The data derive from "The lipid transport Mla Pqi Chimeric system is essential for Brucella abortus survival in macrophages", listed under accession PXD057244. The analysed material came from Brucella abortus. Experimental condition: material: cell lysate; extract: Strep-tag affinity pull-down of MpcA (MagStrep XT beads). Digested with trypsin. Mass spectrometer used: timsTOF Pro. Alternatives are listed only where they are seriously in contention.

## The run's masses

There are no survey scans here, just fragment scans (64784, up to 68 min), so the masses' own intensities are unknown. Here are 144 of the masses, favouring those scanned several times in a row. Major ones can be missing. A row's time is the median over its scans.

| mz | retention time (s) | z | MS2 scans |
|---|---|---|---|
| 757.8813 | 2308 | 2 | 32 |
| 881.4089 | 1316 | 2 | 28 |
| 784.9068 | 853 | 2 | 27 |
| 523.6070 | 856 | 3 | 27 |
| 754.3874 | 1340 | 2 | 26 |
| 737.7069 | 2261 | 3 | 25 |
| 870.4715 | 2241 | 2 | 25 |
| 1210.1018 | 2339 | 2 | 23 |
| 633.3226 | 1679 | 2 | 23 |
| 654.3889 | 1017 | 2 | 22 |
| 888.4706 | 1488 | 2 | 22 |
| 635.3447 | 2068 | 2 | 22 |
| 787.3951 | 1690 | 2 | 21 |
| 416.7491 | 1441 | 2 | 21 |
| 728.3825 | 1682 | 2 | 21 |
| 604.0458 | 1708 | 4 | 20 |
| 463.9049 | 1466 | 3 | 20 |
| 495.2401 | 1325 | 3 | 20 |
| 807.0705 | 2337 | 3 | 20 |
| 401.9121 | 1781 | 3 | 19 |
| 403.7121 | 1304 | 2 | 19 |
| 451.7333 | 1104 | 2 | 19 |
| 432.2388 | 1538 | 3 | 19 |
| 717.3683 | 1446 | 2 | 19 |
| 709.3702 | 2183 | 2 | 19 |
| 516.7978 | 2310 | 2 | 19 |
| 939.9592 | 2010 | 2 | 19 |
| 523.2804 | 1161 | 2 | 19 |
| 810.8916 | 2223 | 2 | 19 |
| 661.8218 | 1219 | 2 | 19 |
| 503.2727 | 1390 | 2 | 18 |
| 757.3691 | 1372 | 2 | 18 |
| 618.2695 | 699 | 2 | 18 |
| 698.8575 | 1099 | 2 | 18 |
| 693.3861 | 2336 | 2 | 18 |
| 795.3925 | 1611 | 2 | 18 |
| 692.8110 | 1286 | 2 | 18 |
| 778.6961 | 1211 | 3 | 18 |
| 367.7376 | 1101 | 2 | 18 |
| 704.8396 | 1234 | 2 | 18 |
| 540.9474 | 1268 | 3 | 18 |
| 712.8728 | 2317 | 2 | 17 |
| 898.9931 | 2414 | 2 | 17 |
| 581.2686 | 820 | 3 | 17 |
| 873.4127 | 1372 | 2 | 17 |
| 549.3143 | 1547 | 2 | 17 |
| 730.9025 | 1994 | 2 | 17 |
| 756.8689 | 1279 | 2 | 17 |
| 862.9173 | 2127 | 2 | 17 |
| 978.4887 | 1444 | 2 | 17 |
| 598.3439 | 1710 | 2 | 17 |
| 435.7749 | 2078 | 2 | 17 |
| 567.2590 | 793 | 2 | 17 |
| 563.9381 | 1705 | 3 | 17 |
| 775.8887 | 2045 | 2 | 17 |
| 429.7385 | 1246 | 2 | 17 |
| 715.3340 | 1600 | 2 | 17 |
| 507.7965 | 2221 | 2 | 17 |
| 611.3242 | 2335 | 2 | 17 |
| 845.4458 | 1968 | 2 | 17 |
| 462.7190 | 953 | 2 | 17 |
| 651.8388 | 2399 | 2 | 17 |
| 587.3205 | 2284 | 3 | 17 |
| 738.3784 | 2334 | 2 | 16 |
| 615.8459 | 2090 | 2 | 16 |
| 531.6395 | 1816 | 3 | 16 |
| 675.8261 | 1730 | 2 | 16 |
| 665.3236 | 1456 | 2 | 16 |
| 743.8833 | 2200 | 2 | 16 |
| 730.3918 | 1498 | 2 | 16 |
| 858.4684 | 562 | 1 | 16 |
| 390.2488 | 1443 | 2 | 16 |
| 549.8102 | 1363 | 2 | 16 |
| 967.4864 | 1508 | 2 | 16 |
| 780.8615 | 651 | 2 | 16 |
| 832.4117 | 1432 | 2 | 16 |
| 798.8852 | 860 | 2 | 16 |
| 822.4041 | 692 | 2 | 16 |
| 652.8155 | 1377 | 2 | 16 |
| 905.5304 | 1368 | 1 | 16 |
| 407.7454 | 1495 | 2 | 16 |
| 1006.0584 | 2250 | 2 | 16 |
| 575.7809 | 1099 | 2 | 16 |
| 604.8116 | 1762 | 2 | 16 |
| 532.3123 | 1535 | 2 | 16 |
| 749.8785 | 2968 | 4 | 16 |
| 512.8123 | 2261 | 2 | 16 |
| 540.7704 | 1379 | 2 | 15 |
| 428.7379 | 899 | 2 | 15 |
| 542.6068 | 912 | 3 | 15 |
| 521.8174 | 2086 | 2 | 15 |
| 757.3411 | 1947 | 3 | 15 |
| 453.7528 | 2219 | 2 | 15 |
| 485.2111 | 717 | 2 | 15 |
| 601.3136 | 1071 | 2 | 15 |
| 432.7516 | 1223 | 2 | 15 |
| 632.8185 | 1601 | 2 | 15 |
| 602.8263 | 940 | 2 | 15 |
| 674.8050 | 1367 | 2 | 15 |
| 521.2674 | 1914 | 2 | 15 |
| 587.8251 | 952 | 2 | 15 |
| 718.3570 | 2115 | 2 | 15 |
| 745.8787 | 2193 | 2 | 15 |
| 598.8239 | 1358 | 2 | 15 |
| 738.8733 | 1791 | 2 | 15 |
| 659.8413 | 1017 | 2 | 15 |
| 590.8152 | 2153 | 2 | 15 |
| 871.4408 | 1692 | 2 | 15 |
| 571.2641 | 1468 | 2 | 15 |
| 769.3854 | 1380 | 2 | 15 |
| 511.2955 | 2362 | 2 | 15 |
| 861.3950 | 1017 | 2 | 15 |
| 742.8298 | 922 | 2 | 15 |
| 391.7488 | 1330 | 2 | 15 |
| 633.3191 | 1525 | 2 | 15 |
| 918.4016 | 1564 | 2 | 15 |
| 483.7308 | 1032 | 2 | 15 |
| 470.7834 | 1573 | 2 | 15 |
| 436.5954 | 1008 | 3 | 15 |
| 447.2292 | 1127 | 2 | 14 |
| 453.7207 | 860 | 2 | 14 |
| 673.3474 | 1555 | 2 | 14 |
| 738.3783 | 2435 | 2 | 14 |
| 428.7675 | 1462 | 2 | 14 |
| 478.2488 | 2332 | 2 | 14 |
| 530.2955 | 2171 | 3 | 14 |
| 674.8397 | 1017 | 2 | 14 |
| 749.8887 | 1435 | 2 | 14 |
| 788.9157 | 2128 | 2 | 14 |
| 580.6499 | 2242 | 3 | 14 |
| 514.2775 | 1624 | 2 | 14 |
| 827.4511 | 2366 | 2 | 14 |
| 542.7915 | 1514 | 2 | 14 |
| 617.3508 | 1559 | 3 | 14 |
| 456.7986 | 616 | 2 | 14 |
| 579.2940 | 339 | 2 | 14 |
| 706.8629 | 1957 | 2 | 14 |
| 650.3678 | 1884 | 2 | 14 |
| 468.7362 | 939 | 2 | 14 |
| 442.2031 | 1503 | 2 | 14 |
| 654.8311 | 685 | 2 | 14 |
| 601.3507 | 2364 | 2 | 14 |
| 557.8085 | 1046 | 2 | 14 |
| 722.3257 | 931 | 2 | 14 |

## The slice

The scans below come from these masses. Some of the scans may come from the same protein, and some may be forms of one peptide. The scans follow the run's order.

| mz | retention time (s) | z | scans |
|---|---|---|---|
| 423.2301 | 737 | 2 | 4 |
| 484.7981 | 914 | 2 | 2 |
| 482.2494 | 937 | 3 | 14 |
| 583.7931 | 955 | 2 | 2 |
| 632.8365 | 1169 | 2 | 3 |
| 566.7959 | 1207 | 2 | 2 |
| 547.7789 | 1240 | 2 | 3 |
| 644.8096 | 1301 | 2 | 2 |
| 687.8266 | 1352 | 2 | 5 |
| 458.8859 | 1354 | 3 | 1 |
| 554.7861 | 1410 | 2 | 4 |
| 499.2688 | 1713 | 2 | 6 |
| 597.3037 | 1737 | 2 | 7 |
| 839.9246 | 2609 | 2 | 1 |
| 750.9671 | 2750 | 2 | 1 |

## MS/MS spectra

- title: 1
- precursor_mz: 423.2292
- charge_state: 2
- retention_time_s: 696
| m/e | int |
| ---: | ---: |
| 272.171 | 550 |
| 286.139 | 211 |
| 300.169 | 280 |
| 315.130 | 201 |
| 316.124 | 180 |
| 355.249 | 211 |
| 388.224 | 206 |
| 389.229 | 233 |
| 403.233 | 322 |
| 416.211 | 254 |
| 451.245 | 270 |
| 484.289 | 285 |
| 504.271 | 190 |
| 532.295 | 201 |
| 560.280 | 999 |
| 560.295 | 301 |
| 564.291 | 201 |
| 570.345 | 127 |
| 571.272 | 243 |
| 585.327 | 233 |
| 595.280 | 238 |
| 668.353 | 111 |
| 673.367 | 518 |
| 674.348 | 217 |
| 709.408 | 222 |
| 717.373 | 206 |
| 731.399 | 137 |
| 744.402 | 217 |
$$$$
Identified fragments:
388.224  y4
560.280  y6
673.367  y7
744.402  y8
300.169  y3-17
286.139  internal IGD
315.130  internal GDAA
Possible peptides:
* TAIGDAAAR (confidence 99%)
Source protein: Hydrogenobyrinate a,c-diamide synthase (cobB, Q57CK2)

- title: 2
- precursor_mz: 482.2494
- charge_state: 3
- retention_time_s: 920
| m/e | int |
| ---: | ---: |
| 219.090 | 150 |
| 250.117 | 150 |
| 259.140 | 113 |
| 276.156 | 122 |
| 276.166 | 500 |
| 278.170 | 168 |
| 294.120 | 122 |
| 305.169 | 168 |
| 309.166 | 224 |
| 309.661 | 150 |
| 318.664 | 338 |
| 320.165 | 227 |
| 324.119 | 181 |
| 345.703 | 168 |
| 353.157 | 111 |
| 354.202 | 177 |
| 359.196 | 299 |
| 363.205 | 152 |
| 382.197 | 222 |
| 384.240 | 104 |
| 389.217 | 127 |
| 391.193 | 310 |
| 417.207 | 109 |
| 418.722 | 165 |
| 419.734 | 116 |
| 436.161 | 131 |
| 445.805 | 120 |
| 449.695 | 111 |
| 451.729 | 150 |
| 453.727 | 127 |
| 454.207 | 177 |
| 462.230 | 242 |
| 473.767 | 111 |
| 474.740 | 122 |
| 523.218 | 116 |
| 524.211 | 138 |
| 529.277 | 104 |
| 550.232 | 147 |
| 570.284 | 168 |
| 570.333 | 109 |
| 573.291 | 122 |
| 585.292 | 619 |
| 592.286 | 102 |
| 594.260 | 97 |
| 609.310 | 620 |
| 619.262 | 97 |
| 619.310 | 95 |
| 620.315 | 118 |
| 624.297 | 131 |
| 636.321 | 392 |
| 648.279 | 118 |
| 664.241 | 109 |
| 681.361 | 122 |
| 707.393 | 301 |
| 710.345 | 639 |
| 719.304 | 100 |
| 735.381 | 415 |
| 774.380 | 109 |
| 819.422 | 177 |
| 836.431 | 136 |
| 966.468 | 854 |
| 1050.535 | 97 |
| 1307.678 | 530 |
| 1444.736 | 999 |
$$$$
Identified fragments:
276.166  y2
391.193  y3
462.230  y4
710.345  y6
1307.678  y12
636.321  b6
318.664  b6^2+
836.431  b8
418.722  b8^2+
585.292  b11^2+
259.140  y2-17
309.661  b6-18^2+
359.196  b7-18^2+
1444.736  p
Possible peptides:
* HGRPTSVTFADTR (confidence 99%)
Source protein: Antifreeze protein, type I (BruAb1_1471, Q57C35)

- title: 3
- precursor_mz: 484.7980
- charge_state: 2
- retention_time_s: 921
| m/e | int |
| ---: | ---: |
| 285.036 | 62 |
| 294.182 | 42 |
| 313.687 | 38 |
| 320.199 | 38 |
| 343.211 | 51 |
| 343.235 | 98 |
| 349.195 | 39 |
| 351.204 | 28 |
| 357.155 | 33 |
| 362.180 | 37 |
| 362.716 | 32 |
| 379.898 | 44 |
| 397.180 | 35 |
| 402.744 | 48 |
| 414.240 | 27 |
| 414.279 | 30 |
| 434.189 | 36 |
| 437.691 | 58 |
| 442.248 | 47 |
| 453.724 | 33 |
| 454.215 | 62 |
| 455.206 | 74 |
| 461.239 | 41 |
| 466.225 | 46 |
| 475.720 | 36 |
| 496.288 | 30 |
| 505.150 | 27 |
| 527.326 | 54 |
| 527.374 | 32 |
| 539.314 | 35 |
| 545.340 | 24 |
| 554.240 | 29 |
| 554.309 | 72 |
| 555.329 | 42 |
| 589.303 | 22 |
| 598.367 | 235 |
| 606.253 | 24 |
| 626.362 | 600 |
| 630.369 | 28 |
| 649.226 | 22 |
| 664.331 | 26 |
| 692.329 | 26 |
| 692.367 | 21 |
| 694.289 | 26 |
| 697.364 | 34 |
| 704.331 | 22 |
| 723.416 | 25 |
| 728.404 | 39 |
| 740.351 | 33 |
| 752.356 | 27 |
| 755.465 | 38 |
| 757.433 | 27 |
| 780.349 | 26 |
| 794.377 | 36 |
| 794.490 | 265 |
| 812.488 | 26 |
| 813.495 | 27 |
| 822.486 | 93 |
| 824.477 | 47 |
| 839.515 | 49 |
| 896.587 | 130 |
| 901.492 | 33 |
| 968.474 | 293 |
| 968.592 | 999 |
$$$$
Identified fragments:
343.235  y3
414.279  y4
755.465  y7
812.488  y8
442.248  b4
555.329  b5
626.362  b6
313.687  b6^2+
723.416  b7
822.486  b8
794.490  y8-18
402.744  b8-18^2+
598.367  a6
968.592  p
813.495  y8 13C
Possible peptides:
* RGEVLAPVK (confidence 99%)
Source protein: Hydrogenobyrinate a,c-diamide synthase (cobB, Q57CK2)

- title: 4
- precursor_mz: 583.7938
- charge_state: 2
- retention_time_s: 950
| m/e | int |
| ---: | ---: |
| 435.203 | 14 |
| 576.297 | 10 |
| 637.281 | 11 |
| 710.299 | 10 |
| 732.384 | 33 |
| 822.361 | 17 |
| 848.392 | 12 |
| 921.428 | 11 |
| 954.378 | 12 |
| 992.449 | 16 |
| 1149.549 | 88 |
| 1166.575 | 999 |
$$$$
Identified fragments:
732.384  y7
435.203  b3
637.281  b5
822.361  b7
921.428  b8
1166.575  p
Possible peptides:
* RYDAMANVAR (confidence 90%)
Source protein: Hydrogenobyrinate a,c-diamide synthase (cobB, Q57CK2)

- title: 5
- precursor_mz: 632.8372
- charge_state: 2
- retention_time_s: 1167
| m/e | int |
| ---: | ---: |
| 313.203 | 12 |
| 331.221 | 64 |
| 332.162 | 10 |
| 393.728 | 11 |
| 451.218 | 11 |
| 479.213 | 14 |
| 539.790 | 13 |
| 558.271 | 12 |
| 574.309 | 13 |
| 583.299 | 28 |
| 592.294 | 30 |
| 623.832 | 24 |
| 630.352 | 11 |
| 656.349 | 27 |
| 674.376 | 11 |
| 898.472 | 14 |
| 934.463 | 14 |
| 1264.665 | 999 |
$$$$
Identified fragments:
331.221  y2
574.309  y4
393.728  y6^2+
539.790  y8^2+
583.299  y9^2+
479.213  b4
592.294  b5
934.463  b8
656.349  y5-17
898.472  y7-17
332.162  b3-18
451.218  a4
623.832  p-18^2+
1264.665  p
Possible peptides:
* VSYEIVQDRR (confidence 99%)
Source protein: Cold-shock family protein (BruAb1_1486, Q57C20)

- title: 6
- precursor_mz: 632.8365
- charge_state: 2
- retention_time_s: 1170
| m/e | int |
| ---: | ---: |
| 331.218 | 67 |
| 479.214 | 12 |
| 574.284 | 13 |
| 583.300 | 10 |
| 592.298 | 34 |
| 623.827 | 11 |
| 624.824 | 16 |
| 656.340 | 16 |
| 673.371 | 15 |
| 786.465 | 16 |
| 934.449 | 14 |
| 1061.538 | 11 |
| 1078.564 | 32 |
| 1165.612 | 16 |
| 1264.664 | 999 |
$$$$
The same precursor as scan 5 and at about the same time. Recurring here: scan 5's b4, b5, b8, y2 and y9^2+.
Identified fragments:
331.218  y2
673.371  y5
786.465  y6
1078.564  y8
1165.612  y9
583.300  y9^2+
479.214  b4
592.298  b5
934.449  b8
656.340  y5-17
1061.538  y8-17
574.284  b5-18
623.827  p-18^2+
1264.664  p
Possible peptides:
* VSYEIVQDRR (confidence 99%)
Source protein: Cold-shock family protein (BruAb1_1486, Q57C20)

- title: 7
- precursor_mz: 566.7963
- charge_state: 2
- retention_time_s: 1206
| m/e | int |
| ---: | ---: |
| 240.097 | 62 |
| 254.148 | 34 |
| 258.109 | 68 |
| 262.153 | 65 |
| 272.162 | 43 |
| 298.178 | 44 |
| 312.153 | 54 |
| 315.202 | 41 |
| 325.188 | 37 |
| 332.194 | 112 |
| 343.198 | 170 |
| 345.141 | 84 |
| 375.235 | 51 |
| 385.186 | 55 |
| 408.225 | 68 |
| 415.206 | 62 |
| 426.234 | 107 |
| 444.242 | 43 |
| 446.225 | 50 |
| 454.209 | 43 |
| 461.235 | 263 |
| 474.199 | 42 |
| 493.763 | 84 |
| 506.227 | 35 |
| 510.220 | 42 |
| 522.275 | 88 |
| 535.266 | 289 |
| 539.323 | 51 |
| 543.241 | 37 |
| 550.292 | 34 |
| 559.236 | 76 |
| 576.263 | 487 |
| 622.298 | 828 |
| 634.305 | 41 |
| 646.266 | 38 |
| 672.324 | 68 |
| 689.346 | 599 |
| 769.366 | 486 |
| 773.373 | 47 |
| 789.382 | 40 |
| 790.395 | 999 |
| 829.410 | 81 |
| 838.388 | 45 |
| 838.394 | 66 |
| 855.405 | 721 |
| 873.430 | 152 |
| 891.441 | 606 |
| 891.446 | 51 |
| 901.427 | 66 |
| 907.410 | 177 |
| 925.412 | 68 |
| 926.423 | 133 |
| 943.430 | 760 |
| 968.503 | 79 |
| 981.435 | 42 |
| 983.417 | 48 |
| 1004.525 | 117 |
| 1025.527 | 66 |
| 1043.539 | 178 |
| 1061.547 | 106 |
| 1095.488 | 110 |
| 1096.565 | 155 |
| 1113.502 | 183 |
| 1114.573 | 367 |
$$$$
Identified fragments:
332.194  y3
461.235  y4
576.263  y5
689.346  y6
790.395  y7
891.441  y8
446.225  y8^2+
1004.525  y9
1061.547  y10
343.198  b4
444.242  b5
559.236  y5-17
672.324  y6-17
773.373  y7-17
873.430  y8-18
493.763  y9-18^2+
1043.539  y10-18
522.275  y10-18^2+
325.188  b4-18
426.234  b5-18
539.323  b6-18
315.202  a4
254.148  internal GLT-18
272.162  internal GLT
Possible peptides:
* AGLTTLDEGQK (confidence 99%)
Source protein: Cold-shock family protein (BruAb1_1486, Q57C20)
Likely co-fragmented peptide: STSSFSC(cam)LSR, 2+, precursor 566.26. Ions: y2 262.153, y3 375.235, b5 510.220, y4 535.266, y5 622.298, y6 769.366, y8 943.430

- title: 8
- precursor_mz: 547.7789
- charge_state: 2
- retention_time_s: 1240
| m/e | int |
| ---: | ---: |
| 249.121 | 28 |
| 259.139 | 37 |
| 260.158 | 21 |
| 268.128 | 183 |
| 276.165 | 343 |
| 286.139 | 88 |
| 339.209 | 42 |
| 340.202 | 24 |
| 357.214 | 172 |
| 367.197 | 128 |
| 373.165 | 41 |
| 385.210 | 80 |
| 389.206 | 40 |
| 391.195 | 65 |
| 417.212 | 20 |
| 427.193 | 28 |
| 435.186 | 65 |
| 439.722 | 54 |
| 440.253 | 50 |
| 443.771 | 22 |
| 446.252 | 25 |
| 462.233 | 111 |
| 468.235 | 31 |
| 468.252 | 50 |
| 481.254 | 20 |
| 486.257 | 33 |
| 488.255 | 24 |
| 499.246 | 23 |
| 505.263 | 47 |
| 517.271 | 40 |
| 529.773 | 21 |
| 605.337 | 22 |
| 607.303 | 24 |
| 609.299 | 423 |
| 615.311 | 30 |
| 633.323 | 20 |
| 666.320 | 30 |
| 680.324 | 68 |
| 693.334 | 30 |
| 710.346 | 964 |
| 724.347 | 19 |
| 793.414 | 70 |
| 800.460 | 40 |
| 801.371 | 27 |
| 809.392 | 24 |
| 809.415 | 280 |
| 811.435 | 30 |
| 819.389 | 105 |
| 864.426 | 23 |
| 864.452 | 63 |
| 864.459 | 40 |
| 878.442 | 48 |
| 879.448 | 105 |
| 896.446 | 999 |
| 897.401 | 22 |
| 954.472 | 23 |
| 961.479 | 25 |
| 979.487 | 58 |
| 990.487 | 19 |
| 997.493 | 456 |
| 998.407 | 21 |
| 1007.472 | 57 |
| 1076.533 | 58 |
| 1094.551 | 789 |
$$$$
Compared with scan 2, this peptide measures about 350.18 Da lighter. The peaks in common include scan 2's y2, y3, y4 and y6. Moved by the same mass: scan 2's b6 to 286.139 (b3 here), b8 to 486.257 (b5 here).
Identified fragments:
276.165  y2
391.195  y3
462.233  y4
609.299  y5
710.346  y6
809.415  y7
896.446  y8
997.493  y9
499.246  y9^2+
286.139  b3
385.210  b4
486.257  b5
633.323  b6
819.389  b8
259.139  y2-17
878.442  y8-18
439.722  y8-18^2+
979.487  y9-18
268.128  b3-18
367.197  b4-18
615.311  b6-18
801.371  b8-18
357.214  a4
1094.551  p
249.121  internal TF
389.206  internal TSVT
435.186  internal TFAD
Possible peptides:
* PTSVTFADTR (confidence 99%)
Source protein: Antifreeze protein, type I (BruAb1_1471, Q57C35)

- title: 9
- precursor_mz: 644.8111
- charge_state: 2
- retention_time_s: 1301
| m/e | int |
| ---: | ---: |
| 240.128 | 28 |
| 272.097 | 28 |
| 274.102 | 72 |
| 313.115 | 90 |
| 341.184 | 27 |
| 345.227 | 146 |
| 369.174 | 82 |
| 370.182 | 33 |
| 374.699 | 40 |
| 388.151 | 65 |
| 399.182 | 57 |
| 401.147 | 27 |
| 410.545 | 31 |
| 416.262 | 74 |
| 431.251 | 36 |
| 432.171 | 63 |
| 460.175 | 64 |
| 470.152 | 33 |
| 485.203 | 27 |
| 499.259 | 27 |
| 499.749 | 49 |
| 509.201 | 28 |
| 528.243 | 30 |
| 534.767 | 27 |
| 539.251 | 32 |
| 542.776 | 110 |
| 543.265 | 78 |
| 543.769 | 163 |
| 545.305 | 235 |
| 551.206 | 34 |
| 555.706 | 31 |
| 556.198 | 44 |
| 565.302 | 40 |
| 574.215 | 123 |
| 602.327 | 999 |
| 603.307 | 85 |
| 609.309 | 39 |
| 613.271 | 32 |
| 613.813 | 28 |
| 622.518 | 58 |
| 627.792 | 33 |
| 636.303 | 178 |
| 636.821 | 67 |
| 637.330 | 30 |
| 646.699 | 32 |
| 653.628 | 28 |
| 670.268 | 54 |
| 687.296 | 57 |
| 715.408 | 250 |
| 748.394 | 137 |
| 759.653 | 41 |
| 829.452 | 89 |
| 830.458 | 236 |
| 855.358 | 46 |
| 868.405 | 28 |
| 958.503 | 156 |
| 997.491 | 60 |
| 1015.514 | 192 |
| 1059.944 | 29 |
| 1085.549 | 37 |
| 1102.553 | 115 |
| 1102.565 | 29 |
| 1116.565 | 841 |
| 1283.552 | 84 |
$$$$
Identified fragments:
345.227  y3
416.262  y4
545.305  y5
602.327  y6
715.408  y7
829.452  y8
958.503  y9
1015.514  y10
1102.553  y11
274.102  b3
460.175  b5
574.215  b6
687.296  b7
997.491  y10-18
499.259  y10-18^2+
499.749  y10-17^2+
542.776  y11-18^2+
543.265  y11-17^2+
313.115  b4-18
556.198  b6-18
670.268  b7-17
855.358  b9-18
432.171  a5
636.303  p-17^2+
Possible peptides:
* DASGENLGEAGLR (confidence 99%)
Source protein: Hydrogenobyrinate a,c-diamide synthase (cobB, Q57CK2)

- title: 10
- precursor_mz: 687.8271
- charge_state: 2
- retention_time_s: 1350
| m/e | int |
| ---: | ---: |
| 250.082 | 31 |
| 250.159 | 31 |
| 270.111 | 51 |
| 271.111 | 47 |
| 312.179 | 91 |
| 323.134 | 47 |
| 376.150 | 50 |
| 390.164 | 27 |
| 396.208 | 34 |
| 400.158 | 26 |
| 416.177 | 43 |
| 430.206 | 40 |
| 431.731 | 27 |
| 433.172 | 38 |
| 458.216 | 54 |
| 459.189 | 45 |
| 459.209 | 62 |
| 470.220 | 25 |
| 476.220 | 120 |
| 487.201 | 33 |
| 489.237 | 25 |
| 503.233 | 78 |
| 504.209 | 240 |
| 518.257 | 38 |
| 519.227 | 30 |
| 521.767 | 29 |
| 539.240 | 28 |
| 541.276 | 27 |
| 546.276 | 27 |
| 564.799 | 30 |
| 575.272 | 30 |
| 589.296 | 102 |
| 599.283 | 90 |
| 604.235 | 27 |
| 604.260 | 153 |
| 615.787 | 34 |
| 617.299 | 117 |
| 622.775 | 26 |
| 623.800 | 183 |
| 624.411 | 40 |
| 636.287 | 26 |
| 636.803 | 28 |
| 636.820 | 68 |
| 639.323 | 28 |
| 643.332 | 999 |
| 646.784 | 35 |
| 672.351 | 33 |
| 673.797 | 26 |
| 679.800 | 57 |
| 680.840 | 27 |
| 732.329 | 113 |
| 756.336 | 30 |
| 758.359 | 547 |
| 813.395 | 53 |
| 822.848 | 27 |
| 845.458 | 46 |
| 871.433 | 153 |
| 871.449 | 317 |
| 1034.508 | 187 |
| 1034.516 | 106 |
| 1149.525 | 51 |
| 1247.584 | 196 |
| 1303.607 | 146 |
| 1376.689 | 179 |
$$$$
Identified fragments:
312.179  y2
546.276  y4
643.332  y5
758.359  y6
871.449  y7
1034.508  y8
1149.525  y9
575.272  y9^2+
623.800  y10^2+
1303.607  y11
504.209  b5
617.299  b6
732.329  b7
458.216  y3-17
323.134  b4-18
599.283  b6-18
589.296  a6
270.111  internal GPD
376.150  internal PDY
433.172  internal GPDY
489.237  internal PDYI
604.260  internal PDYID
Possible peptides:
* AGPDYIDPAYHR (confidence 99%)
Source protein: Hydrogenobyrinate a,c-diamide synthase (cobB, Q57CK2)

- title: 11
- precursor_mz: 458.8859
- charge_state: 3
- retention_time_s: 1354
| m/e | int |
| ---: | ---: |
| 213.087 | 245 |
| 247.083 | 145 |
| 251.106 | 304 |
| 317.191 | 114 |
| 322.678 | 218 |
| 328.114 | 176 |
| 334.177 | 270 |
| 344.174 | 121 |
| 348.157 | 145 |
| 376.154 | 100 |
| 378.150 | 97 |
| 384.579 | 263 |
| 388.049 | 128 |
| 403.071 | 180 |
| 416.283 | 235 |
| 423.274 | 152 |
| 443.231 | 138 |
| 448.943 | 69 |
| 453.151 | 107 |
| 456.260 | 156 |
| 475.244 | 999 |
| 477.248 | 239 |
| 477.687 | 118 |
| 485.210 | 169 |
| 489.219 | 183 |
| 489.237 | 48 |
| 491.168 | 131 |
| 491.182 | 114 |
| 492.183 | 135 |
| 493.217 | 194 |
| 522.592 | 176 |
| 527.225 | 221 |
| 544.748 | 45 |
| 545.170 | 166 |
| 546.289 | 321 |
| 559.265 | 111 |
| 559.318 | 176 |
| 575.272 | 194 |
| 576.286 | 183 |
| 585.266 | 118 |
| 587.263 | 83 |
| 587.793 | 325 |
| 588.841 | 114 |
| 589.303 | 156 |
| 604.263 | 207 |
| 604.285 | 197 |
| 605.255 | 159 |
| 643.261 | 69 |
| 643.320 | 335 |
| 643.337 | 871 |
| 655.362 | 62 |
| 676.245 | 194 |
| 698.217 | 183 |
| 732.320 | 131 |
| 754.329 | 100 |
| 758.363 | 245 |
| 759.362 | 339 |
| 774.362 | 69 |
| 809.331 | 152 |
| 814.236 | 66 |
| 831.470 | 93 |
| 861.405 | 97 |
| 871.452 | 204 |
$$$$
The same neutral mass as scan 10, at another charge and at about the same time. Recurring here: that scan's b7, y4, y5, y6, y7 and y9^2+.
Identified fragments:
475.244  y3
546.289  y4
643.337  y5
758.363  y6
871.452  y7
575.272  y9^2+
732.320  b7
376.154  internal PDY
489.237  internal PDYI
604.263  internal PDYID
Possible peptides:
* AGPDYIDPAYHR (confidence 99%)
Source protein: Hydrogenobyrinate a,c-diamide synthase (cobB, Q57CK2)

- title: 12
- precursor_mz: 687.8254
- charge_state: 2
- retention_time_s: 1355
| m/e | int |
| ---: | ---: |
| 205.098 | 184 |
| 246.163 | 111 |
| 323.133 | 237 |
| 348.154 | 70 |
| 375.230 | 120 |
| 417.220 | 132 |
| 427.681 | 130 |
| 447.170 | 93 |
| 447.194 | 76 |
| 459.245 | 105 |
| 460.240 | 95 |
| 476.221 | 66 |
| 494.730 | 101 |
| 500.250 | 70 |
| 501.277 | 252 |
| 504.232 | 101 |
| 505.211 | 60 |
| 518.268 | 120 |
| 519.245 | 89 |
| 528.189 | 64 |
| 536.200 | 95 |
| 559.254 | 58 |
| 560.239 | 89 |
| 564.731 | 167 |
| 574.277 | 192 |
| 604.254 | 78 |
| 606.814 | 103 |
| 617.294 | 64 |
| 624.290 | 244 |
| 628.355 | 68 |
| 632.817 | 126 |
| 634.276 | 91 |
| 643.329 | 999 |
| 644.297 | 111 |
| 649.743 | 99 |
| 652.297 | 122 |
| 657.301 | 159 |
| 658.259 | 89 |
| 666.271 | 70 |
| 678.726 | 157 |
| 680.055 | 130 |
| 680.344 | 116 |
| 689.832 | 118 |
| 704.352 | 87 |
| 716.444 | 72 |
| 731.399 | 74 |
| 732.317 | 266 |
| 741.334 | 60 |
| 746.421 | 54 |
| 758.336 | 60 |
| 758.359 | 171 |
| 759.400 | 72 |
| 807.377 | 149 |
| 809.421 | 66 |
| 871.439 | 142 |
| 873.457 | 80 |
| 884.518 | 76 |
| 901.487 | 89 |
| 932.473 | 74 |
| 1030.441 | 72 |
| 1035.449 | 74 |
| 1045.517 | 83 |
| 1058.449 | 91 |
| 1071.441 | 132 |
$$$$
The same neutral mass as scan 11, in a different charge state and at about the same time. The peaks in common include scan 11's b7, y5, y6 and y7.
Identified fragments:
643.329  y5
758.359  y6
871.439  y7
652.297  y11^2+
617.294  b6
732.317  b7
741.334  y6-17
323.133  b4-18
Possible peptides:
* AGPDYIDPAYHR (confidence 90%)
Source protein: Hydrogenobyrinate a,c-diamide synthase (cobB, Q57CK2)

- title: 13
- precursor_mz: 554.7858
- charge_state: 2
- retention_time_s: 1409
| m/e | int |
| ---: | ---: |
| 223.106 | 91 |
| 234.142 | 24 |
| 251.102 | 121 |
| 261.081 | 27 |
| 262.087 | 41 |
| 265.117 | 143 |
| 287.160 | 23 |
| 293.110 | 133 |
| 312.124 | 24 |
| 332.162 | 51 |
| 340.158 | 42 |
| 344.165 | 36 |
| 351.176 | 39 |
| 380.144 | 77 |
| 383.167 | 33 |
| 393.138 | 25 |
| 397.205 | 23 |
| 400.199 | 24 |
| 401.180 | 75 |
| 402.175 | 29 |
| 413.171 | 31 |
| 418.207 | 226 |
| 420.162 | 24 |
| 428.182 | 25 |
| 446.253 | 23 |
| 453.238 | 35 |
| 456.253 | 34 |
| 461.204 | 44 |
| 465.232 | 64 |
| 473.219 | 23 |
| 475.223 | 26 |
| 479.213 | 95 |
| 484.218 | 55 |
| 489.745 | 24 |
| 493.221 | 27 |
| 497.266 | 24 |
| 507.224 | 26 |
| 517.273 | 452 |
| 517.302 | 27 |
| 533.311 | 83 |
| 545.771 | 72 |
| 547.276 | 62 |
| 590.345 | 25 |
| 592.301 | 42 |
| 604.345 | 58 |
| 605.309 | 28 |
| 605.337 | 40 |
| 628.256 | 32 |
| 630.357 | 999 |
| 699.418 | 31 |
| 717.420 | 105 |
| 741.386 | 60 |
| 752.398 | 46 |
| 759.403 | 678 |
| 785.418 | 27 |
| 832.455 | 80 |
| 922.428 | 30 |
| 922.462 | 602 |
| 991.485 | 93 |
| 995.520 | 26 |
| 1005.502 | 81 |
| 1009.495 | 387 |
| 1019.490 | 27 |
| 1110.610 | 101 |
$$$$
Against scan 6, this peptide measures about 156.10 Da lighter. Recurring here: that scan's b4 and b5. Shifted by that mass: scan 6's y5 to 517.273 (y4 here), y6 to 630.357 (y5 here), y8 to 922.462 (y7 here), y9 to 1009.495 (y8 here).
Identified fragments:
418.207  y3
517.273  y4
630.357  y5
759.403  y6
922.462  y7
1009.495  y8
479.213  b4
592.301  b5
401.180  y3-17
741.386  y6-18
991.485  y8-18
332.162  b3-18
461.204  b4-18
223.106  internal SY-28
251.102  internal SY
380.144  internal SYE
Possible peptides:
* VSYEIVQDR (confidence 99%)
Source protein: Cold-shock family protein (BruAb1_1486, Q57C20)
Likely co-fragmented peptide: NYDLAGTTVR, 2+, precursor 555.28. Ions: b3 393.138, y6 604.345, y8 832.455, y9 995.520

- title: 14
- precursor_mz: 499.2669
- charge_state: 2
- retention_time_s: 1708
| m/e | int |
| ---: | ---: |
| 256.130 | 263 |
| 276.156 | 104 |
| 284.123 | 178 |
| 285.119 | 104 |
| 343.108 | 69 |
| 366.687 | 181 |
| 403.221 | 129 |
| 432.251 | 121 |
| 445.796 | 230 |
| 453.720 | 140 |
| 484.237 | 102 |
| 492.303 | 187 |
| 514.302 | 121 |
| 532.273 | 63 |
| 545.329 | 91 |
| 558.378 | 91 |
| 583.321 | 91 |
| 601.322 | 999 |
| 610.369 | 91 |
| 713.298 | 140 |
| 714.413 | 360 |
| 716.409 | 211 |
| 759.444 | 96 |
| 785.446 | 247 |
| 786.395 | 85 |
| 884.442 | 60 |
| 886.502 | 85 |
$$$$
Identified fragments:
514.302  y4
601.322  y5
714.413  y6
785.446  y7
284.123  b3
484.237  b5
583.321  y5-18
256.130  a3
Possible peptides:
* DPALSLPER (confidence 99%)
Source protein: Hydrogenobyrinate a,c-diamide synthase (cobB, Q57CK2)

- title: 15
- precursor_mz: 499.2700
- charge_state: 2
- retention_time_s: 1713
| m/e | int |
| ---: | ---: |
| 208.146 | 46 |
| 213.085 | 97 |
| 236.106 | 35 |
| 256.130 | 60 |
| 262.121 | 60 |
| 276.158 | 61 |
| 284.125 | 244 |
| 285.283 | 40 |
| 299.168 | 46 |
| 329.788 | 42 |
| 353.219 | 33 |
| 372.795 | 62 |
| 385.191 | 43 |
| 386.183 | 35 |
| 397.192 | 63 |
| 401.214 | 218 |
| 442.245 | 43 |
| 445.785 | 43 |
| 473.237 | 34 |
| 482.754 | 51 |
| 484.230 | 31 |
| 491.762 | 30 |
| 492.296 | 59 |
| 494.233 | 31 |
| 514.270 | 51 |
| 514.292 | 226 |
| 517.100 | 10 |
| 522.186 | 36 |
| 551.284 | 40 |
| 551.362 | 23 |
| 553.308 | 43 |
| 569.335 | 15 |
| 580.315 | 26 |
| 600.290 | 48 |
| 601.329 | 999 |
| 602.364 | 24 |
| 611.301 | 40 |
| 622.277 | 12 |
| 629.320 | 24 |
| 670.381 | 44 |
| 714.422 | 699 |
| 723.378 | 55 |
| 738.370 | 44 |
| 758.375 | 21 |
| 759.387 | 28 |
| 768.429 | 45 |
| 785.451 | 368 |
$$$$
The same precursor as scan 14 and at about the same time. The peaks in common include scan 14's b3, y4, y5, y6 and y7.
Identified fragments:
401.214  y3
514.292  y4
601.329  y5
714.422  y6
785.451  y7
213.085  b2
284.125  b3
768.429  y7-17
256.130  a3
Possible peptides:
* DPALSLPER (confidence 99%)
Source protein: Hydrogenobyrinate a,c-diamide synthase (cobB, Q57CK2)

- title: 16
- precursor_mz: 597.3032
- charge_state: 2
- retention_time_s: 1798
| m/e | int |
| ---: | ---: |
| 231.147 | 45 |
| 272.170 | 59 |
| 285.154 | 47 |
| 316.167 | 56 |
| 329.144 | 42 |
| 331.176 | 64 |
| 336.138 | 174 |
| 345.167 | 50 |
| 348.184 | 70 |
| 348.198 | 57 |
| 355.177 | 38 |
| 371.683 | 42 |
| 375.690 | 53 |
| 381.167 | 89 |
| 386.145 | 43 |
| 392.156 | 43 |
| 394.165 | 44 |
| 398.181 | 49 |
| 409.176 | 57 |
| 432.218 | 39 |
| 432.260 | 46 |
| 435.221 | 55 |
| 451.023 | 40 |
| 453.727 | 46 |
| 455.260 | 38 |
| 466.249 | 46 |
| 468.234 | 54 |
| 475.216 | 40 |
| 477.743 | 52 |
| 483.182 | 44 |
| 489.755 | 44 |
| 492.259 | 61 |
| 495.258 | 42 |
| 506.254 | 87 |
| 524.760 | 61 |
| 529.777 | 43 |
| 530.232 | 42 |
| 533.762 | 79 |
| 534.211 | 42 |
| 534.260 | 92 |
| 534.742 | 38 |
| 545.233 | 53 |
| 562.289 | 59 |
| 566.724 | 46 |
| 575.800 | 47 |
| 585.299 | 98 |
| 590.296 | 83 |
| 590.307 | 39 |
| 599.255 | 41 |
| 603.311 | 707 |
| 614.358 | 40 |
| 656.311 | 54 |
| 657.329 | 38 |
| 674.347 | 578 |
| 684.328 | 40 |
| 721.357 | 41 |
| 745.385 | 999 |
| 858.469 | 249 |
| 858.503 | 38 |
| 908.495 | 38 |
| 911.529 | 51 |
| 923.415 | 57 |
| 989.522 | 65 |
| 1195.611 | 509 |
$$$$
Identified fragments:
348.184  y4
435.221  y5
506.254  y6
603.311  y7
674.347  y8
745.385  y9
858.469  y10
495.258  y11^2+
336.138  b3
585.299  y7-18
316.167  internal MIA
Possible peptides:
* GFMIAAPASGSGK (confidence 99%)
Source protein: Hydrogenobyrinate a,c-diamide synthase (cobB, Q57CK2)

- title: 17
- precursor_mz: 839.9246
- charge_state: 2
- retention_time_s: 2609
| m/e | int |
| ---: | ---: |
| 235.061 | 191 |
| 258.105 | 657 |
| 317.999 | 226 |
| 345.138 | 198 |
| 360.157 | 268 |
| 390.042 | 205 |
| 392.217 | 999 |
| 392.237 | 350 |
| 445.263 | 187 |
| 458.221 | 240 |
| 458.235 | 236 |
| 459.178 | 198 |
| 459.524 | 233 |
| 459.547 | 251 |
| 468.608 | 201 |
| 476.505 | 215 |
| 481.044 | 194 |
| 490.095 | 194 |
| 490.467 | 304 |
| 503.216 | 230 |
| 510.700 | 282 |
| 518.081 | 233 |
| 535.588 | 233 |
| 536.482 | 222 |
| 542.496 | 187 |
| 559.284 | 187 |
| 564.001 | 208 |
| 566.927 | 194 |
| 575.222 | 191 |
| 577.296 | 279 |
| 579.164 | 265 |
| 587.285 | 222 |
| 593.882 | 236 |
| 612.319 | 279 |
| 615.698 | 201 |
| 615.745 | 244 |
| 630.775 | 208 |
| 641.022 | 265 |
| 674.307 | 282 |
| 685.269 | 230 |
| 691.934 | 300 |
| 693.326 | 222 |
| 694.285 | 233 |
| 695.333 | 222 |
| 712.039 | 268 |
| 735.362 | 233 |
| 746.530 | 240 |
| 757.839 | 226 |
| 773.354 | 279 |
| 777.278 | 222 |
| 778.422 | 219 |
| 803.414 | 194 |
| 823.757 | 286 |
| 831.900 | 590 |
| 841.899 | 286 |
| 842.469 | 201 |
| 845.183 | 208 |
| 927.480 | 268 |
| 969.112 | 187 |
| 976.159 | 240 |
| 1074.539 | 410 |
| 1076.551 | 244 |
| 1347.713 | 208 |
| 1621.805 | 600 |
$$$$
Identified fragments:
927.480  y9
1074.539  y10
1621.805  y15
258.105  b3
458.221  b5
587.285  b6-18
Possible peptides:
* GAEISFFSPLADEAPK (confidence 90%)
Source protein: Hydrogenobyrinate a,c-diamide synthase (cobB, Q57CK2)

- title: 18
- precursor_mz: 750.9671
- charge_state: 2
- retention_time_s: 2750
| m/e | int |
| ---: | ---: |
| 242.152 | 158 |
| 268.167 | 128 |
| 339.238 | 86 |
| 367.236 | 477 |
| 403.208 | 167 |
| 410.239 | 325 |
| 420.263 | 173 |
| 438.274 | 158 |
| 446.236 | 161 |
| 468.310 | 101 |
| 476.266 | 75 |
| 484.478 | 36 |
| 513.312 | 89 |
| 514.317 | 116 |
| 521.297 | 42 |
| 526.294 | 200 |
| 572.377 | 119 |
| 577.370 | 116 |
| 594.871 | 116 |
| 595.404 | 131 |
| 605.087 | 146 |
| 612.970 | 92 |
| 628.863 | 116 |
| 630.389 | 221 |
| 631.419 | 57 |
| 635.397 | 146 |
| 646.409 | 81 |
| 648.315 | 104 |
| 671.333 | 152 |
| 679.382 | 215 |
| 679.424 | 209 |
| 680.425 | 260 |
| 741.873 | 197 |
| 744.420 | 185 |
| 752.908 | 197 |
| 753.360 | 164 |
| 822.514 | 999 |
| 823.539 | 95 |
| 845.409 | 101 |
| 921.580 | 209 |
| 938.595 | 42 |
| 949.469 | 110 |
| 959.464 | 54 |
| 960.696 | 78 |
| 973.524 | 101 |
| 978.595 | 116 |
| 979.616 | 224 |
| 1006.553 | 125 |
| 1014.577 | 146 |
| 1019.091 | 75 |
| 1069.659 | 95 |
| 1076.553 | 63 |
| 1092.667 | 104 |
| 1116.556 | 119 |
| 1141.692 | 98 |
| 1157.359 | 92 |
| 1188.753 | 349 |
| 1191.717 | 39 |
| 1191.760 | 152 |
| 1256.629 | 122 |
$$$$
Identified fragments:
513.312  y5
822.514  y8
921.580  y9
978.595  y10
1188.753  y12
594.871  y12^2+
630.389  y13^2+
242.152  b3
410.239  b5
679.424  b8
Possible peptides:
* GALAPLGVPVLGALPR (confidence 90%)
Source protein: Hydrogenobyrinate a,c-diamide synthase (cobB, Q57CK2)

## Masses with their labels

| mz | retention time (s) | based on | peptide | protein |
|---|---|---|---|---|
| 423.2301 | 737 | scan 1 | TAIGDAAAR | cobB |
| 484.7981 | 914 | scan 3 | RGEVLAPVK | cobB |
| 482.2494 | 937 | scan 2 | HGRPTSVTFADTR | Antifreeze protein, type I (Q57C35) |
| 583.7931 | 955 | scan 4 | RYDAMANVAR | cobB |
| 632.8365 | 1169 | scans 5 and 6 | VSYEIVQDRR | Cold-shock family protein (Q57C20) |
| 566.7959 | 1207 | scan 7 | AGLTTLDEGQK | Cold-shock family protein (Q57C20) |
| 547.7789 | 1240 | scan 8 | PTSVTFADTR | Antifreeze protein, type I (Q57C35) |
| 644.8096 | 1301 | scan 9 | DASGENLGEAGLR | cobB |
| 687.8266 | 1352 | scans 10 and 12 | AGPDYIDPAYHR | cobB |
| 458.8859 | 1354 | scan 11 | AGPDYIDPAYHR | cobB |
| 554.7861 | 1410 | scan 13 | VSYEIVQDR | Cold-shock family protein (Q57C20) |
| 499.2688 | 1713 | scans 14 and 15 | DPALSLPER | cobB |
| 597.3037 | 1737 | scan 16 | GFMIAAPASGSGK | cobB |
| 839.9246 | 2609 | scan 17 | GAEISFFSPLADEAPK | cobB |
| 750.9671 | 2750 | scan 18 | GALAPLGVPVLGALPR | cobB |

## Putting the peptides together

- Scans 1, 3, 4, 9, 10, 11, 12, 14, 15, 16, 17 and 18: 9 peptides of Hydrogenobyrinate a,c-diamide synthase (cobB, Q57CK2). These scans cover residues 3-15, 29-49, 162-186, 228-237, 268-283, 311-319 and 405-417 of its 436 residues.
- Scans 2 and 8: 2 peptides of Antifreeze protein, type I (BruAb1_1471, Q57C35). These scans cover residues 96-108 of its 114 residues.
- Scans 5, 6, 7 and 13: 3 peptides of Cold-shock family protein (BruAb1_1486, Q57C20). These scans cover residues 37-57 of its 69 residues.